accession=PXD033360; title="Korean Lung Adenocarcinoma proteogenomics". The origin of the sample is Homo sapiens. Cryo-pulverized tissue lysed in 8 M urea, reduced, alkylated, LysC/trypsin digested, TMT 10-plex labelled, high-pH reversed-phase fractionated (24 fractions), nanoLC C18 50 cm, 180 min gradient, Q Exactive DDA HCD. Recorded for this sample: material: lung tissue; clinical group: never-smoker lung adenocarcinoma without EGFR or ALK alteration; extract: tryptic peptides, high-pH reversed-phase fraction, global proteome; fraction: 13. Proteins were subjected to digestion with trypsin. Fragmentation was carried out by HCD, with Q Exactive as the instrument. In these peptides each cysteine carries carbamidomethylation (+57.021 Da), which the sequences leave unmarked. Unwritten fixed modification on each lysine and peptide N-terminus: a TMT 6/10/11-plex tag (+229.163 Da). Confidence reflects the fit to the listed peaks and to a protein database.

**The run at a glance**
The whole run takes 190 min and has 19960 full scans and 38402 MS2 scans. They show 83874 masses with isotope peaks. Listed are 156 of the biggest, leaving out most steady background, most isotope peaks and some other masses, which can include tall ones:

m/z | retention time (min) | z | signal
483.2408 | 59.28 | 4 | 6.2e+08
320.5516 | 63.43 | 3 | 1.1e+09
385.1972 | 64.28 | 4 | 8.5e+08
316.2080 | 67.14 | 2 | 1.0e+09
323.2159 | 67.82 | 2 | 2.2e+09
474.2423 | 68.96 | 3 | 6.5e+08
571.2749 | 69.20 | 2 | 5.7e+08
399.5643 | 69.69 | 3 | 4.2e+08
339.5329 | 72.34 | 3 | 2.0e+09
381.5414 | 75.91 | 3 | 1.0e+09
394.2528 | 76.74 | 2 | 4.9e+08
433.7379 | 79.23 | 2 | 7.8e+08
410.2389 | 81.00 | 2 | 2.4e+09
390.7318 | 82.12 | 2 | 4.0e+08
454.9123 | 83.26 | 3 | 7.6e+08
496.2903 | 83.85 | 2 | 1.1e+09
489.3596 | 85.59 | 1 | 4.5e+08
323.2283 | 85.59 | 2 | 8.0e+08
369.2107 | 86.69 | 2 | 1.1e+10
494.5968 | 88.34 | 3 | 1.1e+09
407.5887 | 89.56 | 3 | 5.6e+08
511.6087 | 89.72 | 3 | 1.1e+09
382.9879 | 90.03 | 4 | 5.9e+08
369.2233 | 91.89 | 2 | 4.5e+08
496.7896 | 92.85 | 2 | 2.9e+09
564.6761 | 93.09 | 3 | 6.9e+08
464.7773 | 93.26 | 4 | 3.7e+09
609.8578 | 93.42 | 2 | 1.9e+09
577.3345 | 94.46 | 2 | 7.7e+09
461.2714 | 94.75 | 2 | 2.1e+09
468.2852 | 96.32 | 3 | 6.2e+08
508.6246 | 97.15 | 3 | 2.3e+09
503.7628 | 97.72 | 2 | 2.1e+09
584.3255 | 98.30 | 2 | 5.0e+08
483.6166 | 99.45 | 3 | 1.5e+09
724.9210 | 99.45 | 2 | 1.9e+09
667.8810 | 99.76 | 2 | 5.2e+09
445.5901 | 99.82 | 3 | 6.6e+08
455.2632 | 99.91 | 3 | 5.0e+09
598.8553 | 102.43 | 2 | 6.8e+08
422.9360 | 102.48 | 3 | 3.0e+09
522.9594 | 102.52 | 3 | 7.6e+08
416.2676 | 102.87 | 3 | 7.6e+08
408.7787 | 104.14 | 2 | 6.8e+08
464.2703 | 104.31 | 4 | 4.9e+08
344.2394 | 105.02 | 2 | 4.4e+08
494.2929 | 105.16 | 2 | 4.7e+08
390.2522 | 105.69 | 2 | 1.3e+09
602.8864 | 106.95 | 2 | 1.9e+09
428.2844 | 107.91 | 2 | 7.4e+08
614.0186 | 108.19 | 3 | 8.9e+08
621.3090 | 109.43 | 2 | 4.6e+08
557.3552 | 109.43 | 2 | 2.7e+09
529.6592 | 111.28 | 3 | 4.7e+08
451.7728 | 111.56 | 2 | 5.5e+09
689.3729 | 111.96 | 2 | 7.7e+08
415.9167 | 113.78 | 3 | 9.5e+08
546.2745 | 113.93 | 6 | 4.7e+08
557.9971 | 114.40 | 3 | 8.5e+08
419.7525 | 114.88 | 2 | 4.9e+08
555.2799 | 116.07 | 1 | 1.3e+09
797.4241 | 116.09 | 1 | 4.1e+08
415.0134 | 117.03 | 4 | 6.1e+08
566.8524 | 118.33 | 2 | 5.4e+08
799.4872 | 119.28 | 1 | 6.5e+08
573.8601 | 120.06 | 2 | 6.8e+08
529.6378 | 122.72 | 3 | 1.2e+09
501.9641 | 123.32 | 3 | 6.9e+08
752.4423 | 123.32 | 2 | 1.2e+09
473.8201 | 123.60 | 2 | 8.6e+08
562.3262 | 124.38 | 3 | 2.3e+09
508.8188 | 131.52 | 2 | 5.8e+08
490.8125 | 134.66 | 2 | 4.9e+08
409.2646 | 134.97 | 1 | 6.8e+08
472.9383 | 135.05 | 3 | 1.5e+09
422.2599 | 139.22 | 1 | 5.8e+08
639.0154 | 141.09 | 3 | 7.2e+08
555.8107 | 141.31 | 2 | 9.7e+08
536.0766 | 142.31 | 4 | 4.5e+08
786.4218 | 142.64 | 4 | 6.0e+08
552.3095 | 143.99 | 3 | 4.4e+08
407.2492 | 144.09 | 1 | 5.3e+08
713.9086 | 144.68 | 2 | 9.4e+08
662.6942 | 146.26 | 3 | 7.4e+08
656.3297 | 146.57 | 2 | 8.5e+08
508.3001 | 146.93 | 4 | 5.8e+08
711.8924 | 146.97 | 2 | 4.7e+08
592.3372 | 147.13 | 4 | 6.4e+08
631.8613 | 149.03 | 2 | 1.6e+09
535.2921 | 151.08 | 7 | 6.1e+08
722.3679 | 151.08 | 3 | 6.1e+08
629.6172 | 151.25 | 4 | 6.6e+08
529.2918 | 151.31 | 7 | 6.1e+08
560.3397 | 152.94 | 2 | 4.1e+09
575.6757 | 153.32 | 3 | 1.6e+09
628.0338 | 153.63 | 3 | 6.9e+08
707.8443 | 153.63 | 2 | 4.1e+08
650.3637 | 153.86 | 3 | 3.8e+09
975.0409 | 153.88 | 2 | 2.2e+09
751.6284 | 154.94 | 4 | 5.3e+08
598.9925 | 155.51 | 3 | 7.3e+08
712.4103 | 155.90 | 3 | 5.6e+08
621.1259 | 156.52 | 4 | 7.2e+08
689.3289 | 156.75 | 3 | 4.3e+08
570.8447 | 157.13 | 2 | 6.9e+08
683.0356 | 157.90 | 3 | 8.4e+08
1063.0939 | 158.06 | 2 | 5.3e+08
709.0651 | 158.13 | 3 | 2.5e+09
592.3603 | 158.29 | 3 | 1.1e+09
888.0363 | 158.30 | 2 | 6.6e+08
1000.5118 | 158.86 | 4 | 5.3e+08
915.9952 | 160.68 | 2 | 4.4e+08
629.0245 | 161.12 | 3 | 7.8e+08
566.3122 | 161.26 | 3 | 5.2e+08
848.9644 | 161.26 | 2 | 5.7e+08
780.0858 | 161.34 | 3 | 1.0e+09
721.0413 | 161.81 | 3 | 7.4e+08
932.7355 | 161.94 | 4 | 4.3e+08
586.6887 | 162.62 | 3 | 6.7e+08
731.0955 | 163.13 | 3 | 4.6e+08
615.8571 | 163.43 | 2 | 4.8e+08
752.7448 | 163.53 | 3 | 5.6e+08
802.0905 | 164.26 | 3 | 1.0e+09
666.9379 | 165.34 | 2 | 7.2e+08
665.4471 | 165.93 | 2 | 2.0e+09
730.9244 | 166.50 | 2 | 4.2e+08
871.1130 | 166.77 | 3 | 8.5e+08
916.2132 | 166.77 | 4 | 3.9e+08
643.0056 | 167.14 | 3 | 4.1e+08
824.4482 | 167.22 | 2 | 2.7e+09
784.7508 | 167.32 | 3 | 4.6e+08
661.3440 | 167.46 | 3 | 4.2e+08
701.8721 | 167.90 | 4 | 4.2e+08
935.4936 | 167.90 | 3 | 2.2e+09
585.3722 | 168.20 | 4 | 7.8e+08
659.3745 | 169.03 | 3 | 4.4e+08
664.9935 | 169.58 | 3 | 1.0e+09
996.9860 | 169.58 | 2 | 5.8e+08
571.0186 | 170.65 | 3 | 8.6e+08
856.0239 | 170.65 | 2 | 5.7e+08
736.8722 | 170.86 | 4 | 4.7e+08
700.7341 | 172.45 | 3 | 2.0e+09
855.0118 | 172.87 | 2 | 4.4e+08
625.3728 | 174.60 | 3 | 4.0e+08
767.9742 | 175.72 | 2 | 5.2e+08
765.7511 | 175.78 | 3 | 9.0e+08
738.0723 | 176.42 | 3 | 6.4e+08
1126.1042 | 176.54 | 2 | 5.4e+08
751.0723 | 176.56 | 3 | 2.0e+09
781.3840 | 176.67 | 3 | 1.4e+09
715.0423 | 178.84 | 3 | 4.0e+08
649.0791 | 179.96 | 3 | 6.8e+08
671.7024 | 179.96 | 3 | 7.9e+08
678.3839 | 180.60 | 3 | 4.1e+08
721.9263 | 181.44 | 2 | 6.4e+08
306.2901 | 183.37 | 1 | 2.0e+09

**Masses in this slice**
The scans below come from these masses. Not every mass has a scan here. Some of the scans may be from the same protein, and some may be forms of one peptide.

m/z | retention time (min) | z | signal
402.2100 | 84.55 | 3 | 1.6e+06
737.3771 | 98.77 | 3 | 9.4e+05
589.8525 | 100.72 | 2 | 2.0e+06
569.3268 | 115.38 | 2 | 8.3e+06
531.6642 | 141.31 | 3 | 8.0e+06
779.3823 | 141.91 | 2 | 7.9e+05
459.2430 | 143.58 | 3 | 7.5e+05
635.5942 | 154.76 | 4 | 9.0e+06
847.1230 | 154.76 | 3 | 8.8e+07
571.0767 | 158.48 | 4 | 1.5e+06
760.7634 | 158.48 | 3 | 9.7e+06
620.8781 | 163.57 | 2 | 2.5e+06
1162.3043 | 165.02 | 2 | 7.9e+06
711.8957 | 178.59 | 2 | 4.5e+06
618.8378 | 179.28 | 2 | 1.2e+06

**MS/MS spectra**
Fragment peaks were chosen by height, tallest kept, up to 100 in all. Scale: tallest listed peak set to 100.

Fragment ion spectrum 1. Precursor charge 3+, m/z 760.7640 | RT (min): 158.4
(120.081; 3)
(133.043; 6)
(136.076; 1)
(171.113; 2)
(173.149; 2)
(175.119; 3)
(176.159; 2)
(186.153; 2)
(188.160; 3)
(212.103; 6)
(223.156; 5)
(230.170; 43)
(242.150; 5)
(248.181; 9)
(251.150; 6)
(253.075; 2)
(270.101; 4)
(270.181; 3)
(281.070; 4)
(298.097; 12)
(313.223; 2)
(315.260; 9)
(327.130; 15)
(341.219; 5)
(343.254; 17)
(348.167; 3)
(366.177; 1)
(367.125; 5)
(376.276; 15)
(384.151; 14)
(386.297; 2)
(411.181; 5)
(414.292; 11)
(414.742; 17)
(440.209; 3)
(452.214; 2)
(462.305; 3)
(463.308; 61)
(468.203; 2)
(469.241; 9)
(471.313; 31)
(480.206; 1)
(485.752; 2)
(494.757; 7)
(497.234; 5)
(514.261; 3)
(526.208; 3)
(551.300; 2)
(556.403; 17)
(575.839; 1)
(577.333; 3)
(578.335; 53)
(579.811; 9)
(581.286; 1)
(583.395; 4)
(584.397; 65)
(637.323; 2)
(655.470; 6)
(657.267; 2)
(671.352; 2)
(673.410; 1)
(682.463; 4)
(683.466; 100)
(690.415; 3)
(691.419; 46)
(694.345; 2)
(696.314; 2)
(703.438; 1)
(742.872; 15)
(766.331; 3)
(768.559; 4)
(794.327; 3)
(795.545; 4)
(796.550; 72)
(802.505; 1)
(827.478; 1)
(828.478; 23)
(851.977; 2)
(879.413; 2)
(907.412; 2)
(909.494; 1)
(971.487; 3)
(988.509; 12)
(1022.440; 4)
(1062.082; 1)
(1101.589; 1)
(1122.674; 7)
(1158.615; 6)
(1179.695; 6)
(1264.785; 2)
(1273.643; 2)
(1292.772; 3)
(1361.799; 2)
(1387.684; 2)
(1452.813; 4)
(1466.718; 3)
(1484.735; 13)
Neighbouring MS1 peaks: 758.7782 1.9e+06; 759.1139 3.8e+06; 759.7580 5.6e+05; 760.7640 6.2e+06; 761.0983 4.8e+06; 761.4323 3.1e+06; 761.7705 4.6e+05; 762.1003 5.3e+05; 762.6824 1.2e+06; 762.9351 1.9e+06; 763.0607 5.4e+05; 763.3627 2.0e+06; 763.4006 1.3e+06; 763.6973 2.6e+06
Assignments:
* 376.28 = y1
* 463.31 = y2
* 578.34 = y3
* 691.42 = y4
* 828.48 = y5
* 414.74 = y5^2
* 988.51 = y6
* 494.76 = y6^2
* 1101.59 = y7
* 551.30 = y7^2
* 1158.62 = y8
* 579.81 = y8^2
* 1273.64 = y9
* 637.32 = y9^2
* 1387.68 = y10
* 694.35 = y10^2
* 1484.74 = y11
* 742.87 = y11^2
* 343.25 = b1
* 414.29 = b2
* 471.31 = b3
* 584.40 = b4
* 683.47 = b5
* 796.55 = b6
* 1122.67 = b9
* 1179.70 = b10
* 1292.77 = b11
* 1452.81 = b12
* 851.98 = b14^2
* 909.49 = b15^2
* 223.16 = y2-H2O^2
* 673.41 = y4-H2O
* 971.49 = y6-NH3
* 485.75 = y6-H2O^2
* 1466.72 = y11-H2O
* 315.26 = a1
* 386.30 = a2
* 556.40 = a4
* 655.47 = a5
* 768.56 = a6
* 1264.79 = a11
* 171.11 = int. GI
* 212.10 = int. PN
* 242.15 = int. AGI
* 251.15 = int. HL
* 270.10 = int. CH-CO
* 270.18 = int. GIV
* 298.10 = int. CH
* 327.13 = int. PND
* 341.22 = int. AGIV
* 366.18 = int. HLD
* 384.15 = int. PNDG
* 411.18 = int. LCH
* 468.20 = int. GLCH
* 497.23 = int. PNDGL
* 526.21 = int. CHLD
* 657.27 = int. PNDGLC
* 133.04 = imm C(cam)
* 230.17 = tag ion
Ranking:
  LAGIVIPNDGLCHLDSK 99%

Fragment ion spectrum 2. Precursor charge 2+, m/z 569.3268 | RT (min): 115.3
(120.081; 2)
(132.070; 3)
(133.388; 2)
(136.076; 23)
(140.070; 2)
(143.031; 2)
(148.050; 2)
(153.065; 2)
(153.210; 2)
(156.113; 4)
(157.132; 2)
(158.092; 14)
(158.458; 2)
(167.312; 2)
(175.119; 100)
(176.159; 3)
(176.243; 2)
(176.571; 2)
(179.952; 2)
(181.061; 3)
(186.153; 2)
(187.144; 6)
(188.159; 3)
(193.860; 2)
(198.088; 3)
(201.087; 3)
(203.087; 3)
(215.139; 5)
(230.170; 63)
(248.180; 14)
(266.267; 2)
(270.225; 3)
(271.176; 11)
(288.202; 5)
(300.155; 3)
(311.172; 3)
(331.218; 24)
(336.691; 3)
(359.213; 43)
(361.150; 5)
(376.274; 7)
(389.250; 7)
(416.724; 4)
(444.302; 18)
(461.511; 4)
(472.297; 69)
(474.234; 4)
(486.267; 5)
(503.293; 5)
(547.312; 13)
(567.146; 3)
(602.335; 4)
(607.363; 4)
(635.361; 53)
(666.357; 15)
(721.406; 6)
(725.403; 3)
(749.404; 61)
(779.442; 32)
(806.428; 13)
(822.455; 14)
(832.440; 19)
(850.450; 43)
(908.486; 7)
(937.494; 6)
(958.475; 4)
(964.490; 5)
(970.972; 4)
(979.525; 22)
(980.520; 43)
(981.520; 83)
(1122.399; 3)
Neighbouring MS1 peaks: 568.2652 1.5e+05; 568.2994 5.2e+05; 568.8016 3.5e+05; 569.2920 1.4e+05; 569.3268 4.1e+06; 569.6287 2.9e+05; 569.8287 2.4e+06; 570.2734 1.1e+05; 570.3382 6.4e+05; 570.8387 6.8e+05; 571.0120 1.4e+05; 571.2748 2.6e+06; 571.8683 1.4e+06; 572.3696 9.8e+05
Assignments:
* 175.12 = y1
* 288.20 = y2
* 389.25 = y3
* 503.29 = y4
* 666.36 = y5
* 779.44 = y6
* 359.21 = b1
* 472.30 = b2
* 635.36 = b3
* 749.40 = b4
* 850.45 = b5
* 158.09 = y1-NH3
* 271.18 = y2-NH3
* 486.27 = y4-NH3
* 832.44 = b5-H2O
* 331.22 = a1
* 444.30 = a2
* 607.36 = a3
* 721.41 = a4
* 822.46 = a5
* 187.14 = int. TI-CO
* 215.14 = int. TI
* 136.08 = imm Y
* 230.17 = tag ion
Ranking:
  ELYNTIR 65%
  EIYNTIR 30%

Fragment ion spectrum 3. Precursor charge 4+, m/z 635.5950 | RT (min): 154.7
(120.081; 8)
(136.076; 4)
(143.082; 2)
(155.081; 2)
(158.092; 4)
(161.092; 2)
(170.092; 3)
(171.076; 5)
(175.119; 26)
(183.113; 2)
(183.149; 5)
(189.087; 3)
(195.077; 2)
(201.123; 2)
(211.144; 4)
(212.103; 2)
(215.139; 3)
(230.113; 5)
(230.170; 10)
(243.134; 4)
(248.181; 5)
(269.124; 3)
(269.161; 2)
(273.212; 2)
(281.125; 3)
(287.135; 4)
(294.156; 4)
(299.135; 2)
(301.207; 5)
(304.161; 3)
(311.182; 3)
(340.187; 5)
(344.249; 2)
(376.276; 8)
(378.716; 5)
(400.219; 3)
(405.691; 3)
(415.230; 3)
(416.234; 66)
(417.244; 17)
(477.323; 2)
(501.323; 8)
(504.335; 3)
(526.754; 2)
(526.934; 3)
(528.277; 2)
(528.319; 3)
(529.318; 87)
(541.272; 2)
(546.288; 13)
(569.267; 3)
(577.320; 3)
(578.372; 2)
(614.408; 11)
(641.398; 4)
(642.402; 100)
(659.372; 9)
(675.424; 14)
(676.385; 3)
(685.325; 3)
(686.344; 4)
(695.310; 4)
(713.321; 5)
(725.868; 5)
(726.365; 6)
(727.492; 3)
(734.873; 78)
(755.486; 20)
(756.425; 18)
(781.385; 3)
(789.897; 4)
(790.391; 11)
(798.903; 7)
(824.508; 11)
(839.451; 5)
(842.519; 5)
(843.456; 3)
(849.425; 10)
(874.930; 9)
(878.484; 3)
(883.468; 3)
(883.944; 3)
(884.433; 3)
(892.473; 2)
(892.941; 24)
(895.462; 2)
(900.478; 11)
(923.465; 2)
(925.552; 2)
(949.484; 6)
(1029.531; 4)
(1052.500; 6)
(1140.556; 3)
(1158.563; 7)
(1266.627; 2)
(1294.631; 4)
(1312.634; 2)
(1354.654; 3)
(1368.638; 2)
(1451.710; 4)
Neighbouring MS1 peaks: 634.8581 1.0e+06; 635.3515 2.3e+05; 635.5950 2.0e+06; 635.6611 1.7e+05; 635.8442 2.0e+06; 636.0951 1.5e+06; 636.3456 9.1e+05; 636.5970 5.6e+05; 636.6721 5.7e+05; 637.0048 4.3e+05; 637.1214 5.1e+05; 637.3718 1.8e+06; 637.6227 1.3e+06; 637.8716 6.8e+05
Assignments:
* 175.12 = y1
* 304.16 = y2
* 417.24 = y3
* 546.29 = y4
* 659.37 = y5
* 756.43 = y6
* 378.72 = y6^2
* 843.46 = y7
* 900.48 = y8
* 1158.56 = y10
* 686.34 = y12^2
* 734.87 = y13^2
* 798.90 = y14^2
* 849.43 = y15^2
* 892.94 = y16^2
* 949.48 = y17^2
* 301.21 = b1
* 416.23 = b2
* 529.32 = b3
* 642.40 = b4
* 755.49 = b5
* 842.52 = b6
* 892.47 = b15^2
* 158.09 = y1-NH3
* 287.14 = y2-NH3
* 400.22 = y3-NH3
* 528.28 = y4-H2O
* 1140.56 = y10-H2O
* 1354.65 = y12-NH3
* 1451.71 = y13-NH3
* 725.87 = y13-H2O^2
* 726.37 = y13-NH3^2
* 789.90 = y14-H2O^2
* 790.39 = y14-NH3^2
* 884.43 = y16-NH3^2
* 824.51 = b6-H2O
* 925.55 = b7-H2O
* 273.21 = a1
* 501.32 = a3
* 614.41 = a4
* 727.49 = a5
* 155.08 = int. PG
* 161.09 = int. ST-CO
* 171.08 = int. ST-H2O
* 183.11 = int. LS-H2O
* 183.15 = int. PL-CO
* 189.09 = int. ST
* 201.12 = int. LS
* 211.14 = int. PL
* 212.10 = int. TQ-H2O
* 215.14 = int. LE-CO
* 230.11 = int. TQ
* 243.13 = int. LE
* 311.18 = int. PGR
* 340.19 = int. PLE
* 569.27 = int. PGREE
* 230.17 = tag ion
Ranking:
  ADLLLSTQPGREEGSPLELER 99%

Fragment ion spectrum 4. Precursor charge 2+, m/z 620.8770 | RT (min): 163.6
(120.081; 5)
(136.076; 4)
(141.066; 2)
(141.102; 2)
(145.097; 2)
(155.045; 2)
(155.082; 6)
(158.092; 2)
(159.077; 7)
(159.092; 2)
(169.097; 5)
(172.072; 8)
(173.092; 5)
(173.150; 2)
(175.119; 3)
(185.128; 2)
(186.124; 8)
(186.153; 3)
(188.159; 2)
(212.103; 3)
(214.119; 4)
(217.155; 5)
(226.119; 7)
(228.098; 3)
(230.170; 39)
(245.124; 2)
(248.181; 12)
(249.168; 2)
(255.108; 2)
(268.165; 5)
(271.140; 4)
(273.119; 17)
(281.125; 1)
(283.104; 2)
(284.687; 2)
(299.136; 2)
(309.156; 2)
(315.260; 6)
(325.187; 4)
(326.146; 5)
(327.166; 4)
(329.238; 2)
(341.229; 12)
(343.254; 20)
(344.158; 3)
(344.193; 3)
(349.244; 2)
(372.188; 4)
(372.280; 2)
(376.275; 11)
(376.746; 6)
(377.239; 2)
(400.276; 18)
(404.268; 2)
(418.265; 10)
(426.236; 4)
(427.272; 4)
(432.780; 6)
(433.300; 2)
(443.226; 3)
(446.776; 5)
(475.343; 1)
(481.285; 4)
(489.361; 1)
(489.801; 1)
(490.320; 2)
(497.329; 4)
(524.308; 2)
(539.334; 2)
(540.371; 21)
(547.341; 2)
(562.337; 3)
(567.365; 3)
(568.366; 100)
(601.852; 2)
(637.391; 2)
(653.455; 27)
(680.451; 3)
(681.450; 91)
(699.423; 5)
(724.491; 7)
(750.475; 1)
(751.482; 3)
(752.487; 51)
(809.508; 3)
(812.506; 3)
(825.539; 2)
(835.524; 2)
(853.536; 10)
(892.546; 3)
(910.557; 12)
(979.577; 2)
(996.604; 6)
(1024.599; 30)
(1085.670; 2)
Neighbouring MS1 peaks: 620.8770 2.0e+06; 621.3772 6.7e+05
Assignments:
* 217.16 = y2
* 343.25 = b1
* 400.28 = b2
* 497.33 = b3
* 568.37 = b4
* 681.45 = b5
* 752.49 = b6
* 853.54 = b7
* 910.56 = b8
* 1024.60 = b9
* 835.52 = b7-H2O
* 892.55 = b8-H2O
* 315.26 = a1
* 372.28 = a2
* 540.37 = a4
* 653.46 = a5
* 724.49 = a6
* 825.54 = a7
* 996.60 = a9
* 141.07 = int. TG-H2O
* 141.10 = int. PA-CO
* 145.10 = int. AT-CO
* 155.08 = int. GP
* 159.08 = int. TG
* 169.10 = int. PA
* 172.07 = int. GN
* 173.09 = int. AT
* 185.13 = int. AL
* 186.12 = int. NV-CO
* 214.12 = int. NV
* 226.12 = int. GPA
* 255.11 = int. TGN-H2O
* 271.14 = int. GNV
* 273.12 = int. TGN
* 344.16 = int. ATGN
* 372.19 = int. TGNV
* 230.17 = tag ion
Ranking:
  LGPALATGNVV 99%

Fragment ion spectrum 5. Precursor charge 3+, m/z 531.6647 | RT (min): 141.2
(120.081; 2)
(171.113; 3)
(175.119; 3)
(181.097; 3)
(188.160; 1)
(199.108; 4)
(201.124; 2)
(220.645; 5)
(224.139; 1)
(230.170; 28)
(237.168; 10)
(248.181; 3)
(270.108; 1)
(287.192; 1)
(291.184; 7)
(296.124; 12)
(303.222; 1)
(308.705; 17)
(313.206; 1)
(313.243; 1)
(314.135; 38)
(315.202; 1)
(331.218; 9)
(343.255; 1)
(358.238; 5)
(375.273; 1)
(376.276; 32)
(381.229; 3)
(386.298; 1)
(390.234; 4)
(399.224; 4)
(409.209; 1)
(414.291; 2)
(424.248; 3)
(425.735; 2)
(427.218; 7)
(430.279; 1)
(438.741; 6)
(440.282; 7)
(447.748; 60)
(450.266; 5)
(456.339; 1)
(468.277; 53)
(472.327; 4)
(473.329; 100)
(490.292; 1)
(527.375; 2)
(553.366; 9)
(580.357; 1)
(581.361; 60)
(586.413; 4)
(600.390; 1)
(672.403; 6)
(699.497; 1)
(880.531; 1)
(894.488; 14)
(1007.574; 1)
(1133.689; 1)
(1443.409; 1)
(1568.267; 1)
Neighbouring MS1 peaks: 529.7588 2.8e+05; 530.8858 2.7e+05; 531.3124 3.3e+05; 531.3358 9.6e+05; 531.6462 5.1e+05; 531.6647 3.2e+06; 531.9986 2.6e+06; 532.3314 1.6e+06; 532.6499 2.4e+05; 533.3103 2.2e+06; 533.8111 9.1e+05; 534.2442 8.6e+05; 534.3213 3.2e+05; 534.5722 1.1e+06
Assignments:
* 376.28 = y1
* 473.33 = y2
* 237.17 = y2^2
* 586.41 = y3
* 699.50 = y4
* 331.22 = b1
* 468.28 = b2
* 581.36 = b3
* 291.18 = b3^2
* 390.23 = b5^2
* 894.49 = b6
* 447.75 = b6^2
* 1007.57 = b7
* 450.27 = b2-H2O
* 381.23 = b5-H2O^2
* 438.74 = b6-H2O^2
* 303.22 = a1
* 440.28 = a2
* 553.37 = a3
* 171.11 = int. PT-CO
* 181.10 = int. PT-H2O
* 199.11 = int. PT
* 296.12 = int. PTD-H2O
* 314.14 = int. PTD
* 427.22 = int. LPTD
* 230.17 = tag ion
Ranking:
  THLPTDLLPK 99%

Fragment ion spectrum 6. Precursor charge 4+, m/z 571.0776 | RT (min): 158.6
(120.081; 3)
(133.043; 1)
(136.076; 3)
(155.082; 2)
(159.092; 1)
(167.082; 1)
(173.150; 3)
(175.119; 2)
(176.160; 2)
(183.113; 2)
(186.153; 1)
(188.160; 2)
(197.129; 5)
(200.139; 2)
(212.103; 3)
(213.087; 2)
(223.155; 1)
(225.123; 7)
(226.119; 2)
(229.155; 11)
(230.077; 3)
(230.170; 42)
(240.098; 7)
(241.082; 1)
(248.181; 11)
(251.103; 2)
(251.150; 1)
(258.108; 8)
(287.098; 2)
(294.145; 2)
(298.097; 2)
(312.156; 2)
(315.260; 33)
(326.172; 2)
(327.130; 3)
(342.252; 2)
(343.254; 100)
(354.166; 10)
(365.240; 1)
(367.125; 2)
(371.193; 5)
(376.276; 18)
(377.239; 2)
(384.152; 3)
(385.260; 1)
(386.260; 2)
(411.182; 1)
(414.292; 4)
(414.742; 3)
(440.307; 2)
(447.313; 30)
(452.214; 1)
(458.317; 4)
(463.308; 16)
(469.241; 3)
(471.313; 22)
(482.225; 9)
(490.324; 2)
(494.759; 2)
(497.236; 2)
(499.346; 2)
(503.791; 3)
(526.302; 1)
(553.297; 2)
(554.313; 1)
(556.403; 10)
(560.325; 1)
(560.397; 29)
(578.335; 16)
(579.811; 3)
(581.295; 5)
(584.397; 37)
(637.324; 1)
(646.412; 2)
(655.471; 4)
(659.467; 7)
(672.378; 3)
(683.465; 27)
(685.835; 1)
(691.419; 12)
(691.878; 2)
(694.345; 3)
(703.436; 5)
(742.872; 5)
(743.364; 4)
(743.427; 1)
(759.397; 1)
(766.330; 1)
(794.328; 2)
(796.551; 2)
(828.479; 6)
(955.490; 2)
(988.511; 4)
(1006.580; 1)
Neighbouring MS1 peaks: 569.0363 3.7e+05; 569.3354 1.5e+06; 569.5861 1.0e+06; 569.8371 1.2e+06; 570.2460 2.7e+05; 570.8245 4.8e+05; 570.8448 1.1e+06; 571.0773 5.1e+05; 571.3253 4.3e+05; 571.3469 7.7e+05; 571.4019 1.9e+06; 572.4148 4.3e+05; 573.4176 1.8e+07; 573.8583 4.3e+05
Assignments:
* 376.28 = y1
* 463.31 = y2
* 578.34 = y3
* 691.42 = y4
* 828.48 = y5
* 414.74 = y5^2
* 988.51 = y6
* 494.76 = y6^2
* 579.81 = y8^2
* 637.32 = y9^2
* 694.35 = y10^2
* 742.87 = y11^2
* 343.25 = b1
* 414.29 = b2
* 471.31 = b3
* 584.40 = b4
* 683.47 = b5
* 796.55 = b6
* 223.16 = y2-H2O^2
* 560.33 = y3-H2O
* 685.84 = y10-NH3^2
* 315.26 = a1
* 556.40 = a4
* 655.47 = a5
* 212.10 = int. PN
* 230.08 = int. ND
* 251.15 = int. HL
* 287.10 = int. NDG
* 298.10 = int. CH
* 327.13 = int. PND
* 384.15 = int. PNDG
* 411.18 = int. LCH
* 497.24 = int. PNDGL
* 133.04 = imm C(cam)
* 230.17 = tag ion
Ranking:
  LAGIVIPNDGLCHLDSK isolated at M+1 99%

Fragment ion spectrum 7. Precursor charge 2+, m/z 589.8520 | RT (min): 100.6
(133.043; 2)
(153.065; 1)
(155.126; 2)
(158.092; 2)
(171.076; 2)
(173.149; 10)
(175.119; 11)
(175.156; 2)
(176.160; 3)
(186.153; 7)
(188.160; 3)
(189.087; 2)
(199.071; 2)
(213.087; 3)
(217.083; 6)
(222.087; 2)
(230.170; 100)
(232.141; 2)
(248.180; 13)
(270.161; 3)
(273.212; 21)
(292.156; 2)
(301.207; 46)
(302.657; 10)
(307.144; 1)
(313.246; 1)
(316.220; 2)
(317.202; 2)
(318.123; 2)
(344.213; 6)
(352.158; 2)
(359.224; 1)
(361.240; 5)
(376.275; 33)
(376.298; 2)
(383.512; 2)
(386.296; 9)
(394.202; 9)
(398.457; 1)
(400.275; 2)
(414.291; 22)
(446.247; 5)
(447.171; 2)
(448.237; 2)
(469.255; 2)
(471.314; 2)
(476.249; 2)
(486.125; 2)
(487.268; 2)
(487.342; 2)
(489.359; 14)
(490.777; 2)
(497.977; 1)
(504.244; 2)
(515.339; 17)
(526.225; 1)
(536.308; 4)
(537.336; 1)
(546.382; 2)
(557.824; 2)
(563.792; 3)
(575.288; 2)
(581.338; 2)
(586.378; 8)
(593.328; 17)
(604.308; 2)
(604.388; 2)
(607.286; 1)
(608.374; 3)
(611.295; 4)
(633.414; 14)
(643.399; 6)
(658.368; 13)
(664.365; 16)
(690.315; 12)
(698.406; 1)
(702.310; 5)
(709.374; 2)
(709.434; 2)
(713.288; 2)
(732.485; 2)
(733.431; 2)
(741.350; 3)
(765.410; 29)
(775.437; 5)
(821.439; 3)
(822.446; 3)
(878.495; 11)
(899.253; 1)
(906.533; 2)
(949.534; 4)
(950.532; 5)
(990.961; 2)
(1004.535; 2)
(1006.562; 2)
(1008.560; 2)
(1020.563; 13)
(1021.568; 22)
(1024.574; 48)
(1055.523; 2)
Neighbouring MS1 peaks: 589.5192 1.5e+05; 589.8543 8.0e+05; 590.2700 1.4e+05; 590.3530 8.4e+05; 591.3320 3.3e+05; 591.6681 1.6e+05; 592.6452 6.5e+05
Assignments:
* 376.28 = y1
* 536.31 = y2
* 593.33 = y3
* 664.37 = y4
* 765.41 = y5
* 878.50 = y6
* 301.21 = b1
* 414.29 = b2
* 515.34 = b3
* 586.38 = b4
* 643.40 = b5
* 273.21 = a1
* 386.30 = a2
* 487.34 = a3
* 581.34 = p-NH3^2
* 133.04 = imm C(cam)
* 230.17 = tag ion
Ranking:
  AITAGCK 99%

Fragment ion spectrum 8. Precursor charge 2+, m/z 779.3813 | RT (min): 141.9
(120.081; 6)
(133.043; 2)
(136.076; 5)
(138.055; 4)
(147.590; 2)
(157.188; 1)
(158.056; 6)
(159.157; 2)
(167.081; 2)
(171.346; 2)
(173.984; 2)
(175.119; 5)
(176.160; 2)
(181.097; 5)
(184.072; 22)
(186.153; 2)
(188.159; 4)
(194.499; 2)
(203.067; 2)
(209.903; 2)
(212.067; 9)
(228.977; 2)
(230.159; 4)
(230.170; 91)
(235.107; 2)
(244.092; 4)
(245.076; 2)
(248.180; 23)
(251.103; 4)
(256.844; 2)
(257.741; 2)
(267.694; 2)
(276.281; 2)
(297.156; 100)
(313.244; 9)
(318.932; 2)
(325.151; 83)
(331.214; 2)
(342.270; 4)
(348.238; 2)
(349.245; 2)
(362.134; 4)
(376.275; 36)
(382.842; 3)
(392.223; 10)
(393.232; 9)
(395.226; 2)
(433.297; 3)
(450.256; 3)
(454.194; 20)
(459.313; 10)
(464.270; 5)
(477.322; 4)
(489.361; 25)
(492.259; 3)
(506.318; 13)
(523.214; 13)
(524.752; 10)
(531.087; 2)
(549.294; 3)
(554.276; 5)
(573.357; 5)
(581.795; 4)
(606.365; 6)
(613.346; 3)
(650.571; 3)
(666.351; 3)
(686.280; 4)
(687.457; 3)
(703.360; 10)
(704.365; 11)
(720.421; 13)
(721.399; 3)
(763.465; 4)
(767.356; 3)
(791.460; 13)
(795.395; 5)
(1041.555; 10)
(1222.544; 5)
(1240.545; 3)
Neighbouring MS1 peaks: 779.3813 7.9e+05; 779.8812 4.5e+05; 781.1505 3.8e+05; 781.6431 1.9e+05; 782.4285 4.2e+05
Assignments: -
Ranking: not identified

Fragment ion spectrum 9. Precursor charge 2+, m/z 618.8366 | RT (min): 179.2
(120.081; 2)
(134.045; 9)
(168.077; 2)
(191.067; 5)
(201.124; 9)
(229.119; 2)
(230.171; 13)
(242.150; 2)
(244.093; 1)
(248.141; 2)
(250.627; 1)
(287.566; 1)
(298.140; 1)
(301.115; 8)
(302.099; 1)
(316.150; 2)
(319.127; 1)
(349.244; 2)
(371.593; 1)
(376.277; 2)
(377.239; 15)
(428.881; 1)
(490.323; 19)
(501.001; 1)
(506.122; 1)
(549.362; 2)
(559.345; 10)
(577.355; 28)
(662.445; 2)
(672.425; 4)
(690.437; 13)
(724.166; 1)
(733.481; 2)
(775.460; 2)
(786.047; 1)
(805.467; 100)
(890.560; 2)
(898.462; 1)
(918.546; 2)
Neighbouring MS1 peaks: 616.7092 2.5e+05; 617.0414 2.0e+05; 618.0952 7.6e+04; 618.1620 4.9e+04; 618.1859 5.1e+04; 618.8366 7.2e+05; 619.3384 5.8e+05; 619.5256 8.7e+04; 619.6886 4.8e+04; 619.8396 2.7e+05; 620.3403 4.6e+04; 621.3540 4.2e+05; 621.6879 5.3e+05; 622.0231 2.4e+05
Assignments:
* 134.05 = y1
* 191.07 = y2
* 319.13 = y3
* 377.24 = b1
* 490.32 = b2
* 577.36 = b3
* 690.44 = b4
* 805.47 = b5
* 918.55 = b6
* 301.12 = y3-H2O
* 302.10 = y3-NH3
* 559.35 = b3-H2O
* 672.43 = b4-H2O
* 349.24 = a1
* 549.36 = a3
* 662.45 = a4
* 890.56 = a6
* 201.12 = int. LS
* 229.12 = int. LD
* 242.15 = int. LQ
* 298.14 = int. SLD-H2O
* 316.15 = int. SLD
* 120.08 = imm F
* 230.17 = tag ion
Ranking:
  FLSLDLQGD 99%

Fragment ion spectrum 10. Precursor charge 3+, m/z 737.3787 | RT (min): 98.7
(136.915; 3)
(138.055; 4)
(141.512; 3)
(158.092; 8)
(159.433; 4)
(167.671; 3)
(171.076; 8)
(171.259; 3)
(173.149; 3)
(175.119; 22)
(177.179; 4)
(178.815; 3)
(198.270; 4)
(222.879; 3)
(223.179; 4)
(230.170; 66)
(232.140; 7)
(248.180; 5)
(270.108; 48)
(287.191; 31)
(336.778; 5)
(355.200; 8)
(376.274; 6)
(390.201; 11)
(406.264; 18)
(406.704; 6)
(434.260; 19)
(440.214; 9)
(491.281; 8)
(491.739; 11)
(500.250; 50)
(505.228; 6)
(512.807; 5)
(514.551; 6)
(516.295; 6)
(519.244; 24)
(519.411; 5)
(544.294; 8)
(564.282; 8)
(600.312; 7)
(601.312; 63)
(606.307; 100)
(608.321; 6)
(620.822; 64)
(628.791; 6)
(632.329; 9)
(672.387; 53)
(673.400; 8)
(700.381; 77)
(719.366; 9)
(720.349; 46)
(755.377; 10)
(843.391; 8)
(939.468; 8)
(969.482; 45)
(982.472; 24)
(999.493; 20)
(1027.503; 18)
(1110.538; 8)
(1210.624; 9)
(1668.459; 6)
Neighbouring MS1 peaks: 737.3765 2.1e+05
Assignments: -
Ranking: unassigned

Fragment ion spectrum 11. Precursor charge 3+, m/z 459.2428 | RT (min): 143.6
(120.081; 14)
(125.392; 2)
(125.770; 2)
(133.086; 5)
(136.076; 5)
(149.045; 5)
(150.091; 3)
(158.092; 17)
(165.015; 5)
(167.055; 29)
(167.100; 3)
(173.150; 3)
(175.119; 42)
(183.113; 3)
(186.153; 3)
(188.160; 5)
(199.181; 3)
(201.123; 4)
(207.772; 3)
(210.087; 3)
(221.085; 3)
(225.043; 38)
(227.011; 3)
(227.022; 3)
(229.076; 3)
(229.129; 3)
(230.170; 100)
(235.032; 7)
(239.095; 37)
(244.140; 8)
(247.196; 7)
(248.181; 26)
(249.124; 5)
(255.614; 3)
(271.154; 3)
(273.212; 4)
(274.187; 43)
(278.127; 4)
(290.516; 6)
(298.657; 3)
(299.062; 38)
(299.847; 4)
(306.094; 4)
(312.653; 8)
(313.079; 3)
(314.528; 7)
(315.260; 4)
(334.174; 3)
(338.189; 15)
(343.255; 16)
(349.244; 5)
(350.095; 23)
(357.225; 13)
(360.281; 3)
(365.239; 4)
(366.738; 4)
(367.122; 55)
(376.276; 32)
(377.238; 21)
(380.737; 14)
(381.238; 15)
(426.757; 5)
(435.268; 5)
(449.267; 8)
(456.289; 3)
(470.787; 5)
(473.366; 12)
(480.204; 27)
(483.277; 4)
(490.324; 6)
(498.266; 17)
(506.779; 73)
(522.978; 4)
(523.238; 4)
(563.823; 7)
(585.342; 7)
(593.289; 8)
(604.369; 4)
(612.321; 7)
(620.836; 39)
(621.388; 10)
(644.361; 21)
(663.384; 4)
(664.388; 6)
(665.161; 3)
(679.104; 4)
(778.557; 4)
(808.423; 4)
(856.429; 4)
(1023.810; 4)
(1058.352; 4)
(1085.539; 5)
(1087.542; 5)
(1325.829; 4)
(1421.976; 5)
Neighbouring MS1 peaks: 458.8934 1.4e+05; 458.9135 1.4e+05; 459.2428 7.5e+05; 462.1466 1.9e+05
Assignments: -
Ranking: unknown

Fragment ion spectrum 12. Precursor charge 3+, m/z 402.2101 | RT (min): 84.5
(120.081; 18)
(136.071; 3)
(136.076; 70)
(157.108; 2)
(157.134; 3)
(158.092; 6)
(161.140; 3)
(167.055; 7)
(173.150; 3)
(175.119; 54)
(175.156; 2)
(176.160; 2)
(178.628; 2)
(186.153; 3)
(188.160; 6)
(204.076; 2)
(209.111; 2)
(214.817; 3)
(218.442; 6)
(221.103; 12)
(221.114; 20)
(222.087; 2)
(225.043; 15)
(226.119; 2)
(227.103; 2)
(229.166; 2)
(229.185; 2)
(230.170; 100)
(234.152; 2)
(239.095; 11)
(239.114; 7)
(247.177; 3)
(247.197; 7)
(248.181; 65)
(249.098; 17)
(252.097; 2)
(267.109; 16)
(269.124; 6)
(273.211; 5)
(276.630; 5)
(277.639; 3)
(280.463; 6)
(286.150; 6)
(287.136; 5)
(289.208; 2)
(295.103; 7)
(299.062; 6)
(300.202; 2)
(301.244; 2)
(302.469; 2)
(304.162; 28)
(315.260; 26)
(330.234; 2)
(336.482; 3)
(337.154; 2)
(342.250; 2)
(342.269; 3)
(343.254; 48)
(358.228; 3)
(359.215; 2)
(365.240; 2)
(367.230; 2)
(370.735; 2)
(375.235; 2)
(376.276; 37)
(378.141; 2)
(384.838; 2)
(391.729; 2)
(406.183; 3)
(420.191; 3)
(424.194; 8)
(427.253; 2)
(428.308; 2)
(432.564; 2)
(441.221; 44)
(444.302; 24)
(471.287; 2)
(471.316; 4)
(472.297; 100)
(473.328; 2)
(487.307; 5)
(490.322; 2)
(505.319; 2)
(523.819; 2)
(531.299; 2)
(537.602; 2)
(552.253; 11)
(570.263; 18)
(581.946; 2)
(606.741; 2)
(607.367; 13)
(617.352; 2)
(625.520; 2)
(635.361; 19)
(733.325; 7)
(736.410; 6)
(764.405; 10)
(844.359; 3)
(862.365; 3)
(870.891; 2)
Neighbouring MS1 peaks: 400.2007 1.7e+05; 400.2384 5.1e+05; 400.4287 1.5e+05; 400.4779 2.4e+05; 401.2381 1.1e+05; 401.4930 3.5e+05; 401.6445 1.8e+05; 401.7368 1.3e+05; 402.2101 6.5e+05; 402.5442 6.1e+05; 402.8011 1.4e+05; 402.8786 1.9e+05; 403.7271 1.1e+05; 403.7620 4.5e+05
Assignments:
* 175.12 = y1
* 304.16 = y2
* 441.22 = y3
* 221.11 = y3^2
* 570.26 = y4
* 733.33 = y5
* 862.37 = y6
* 343.25 = b1
* 472.30 = b2
* 635.36 = b3
* 764.41 = b4
* 157.11 = y1-H2O
* 158.09 = y1-NH3
* 286.15 = y2-H2O
* 287.14 = y2-NH3
* 424.19 = y3-NH3
* 552.25 = y4-H2O
* 276.63 = y4-H2O^2
* 844.36 = y6-H2O
* 617.35 = b3-H2O
* 315.26 = a1
* 444.30 = a2
* 607.37 = a3
* 736.41 = a4
* 239.11 = int. EH-CO
* 249.10 = int. EH-H2O
* 267.11 = int. EH
* 136.08 = imm Y
* 230.17 = tag ion
Ranking:
  IEYEHER 99%

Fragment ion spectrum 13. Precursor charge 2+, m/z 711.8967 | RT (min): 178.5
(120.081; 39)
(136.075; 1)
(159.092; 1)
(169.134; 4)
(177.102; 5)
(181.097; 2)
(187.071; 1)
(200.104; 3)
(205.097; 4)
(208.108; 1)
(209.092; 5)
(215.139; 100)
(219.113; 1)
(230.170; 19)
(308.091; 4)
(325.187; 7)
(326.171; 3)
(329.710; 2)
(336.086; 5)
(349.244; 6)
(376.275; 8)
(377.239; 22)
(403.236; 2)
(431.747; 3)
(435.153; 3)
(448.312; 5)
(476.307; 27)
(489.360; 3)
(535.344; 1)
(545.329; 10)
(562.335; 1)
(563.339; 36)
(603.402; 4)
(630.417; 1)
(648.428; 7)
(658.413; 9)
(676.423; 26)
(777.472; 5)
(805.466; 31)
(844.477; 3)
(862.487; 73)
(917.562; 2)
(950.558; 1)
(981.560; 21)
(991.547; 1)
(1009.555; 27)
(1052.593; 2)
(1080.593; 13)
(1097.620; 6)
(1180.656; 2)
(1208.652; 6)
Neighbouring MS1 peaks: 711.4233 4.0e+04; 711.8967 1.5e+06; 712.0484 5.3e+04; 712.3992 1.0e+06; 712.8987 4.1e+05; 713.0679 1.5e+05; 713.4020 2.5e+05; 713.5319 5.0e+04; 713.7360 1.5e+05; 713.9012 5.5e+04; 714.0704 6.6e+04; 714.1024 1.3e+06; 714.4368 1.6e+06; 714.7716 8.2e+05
Assignments:
* 215.14 = y2
* 377.24 = b1
* 476.31 = b2
* 563.34 = b3
* 676.42 = b4
* 805.47 = b5
* 862.49 = b6
* 1009.56 = b7
* 1080.59 = b8
* 1208.65 = b9
* 325.19 = y3-H2O
* 326.17 = y3-NH3
* 545.33 = b3-H2O
* 658.41 = b4-H2O
* 844.48 = b6-H2O
* 991.55 = b7-H2O
* 349.24 = a1
* 448.31 = a2
* 535.34 = a3
* 648.43 = a4
* 777.47 = a5
* 981.56 = a7
* 1052.59 = a8
* 1180.66 = a9
* 177.10 = int. GF-CO
* 187.07 = int. EG
* 200.10 = int. AQ
* 205.10 = int. GF
* 219.11 = int. FA
* 120.08 = imm F
* 230.17 = tag ion
Ranking:
  FVSLEGFAQPV 99%

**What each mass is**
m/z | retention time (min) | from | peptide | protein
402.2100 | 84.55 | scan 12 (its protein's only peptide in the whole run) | IEYEHER | SNRNP70 (rests on one peptide)
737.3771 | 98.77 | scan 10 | unknown | -
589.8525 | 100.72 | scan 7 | AITAGCK | CES1
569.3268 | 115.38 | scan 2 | ELYNTIR (I or L uncertain) | PBRM1 (or a close relative)
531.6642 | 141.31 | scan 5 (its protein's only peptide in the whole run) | THLPTDLLPK | SULT1B1 (rests on one peptide)
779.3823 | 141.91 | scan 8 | unknown | -
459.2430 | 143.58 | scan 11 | unknown | -
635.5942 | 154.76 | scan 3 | ADLLLSTQPGREEGSPLELER | SLC3A2
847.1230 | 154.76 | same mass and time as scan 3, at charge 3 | ADLLLSTQPGREEGSPLELER | SLC3A2
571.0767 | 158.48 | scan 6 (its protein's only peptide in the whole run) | LAGIVIPNDGLCHLDSK isolated at M+1 | ITGB6 (rests on one peptide)
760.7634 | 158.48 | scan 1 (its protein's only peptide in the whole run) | LAGIVIPNDGLCHLDSK | ITGB6 (rests on one peptide)
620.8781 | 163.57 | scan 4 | LGPALATGNVV | ALDH2
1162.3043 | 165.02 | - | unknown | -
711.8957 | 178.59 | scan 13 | FVSLEGFAQPV | CES1 (or a close relative)
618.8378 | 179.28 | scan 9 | FLSLDLQGD | CES1

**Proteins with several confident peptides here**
- Scans 7, 9 and 13: 3 peptides of Liver carboxylesterase 1 (CES1, P23141). These scans cover residues 37-47, 269-275 and 303-311 of its 567 residues. 1 of the peptides could also come from a close relative.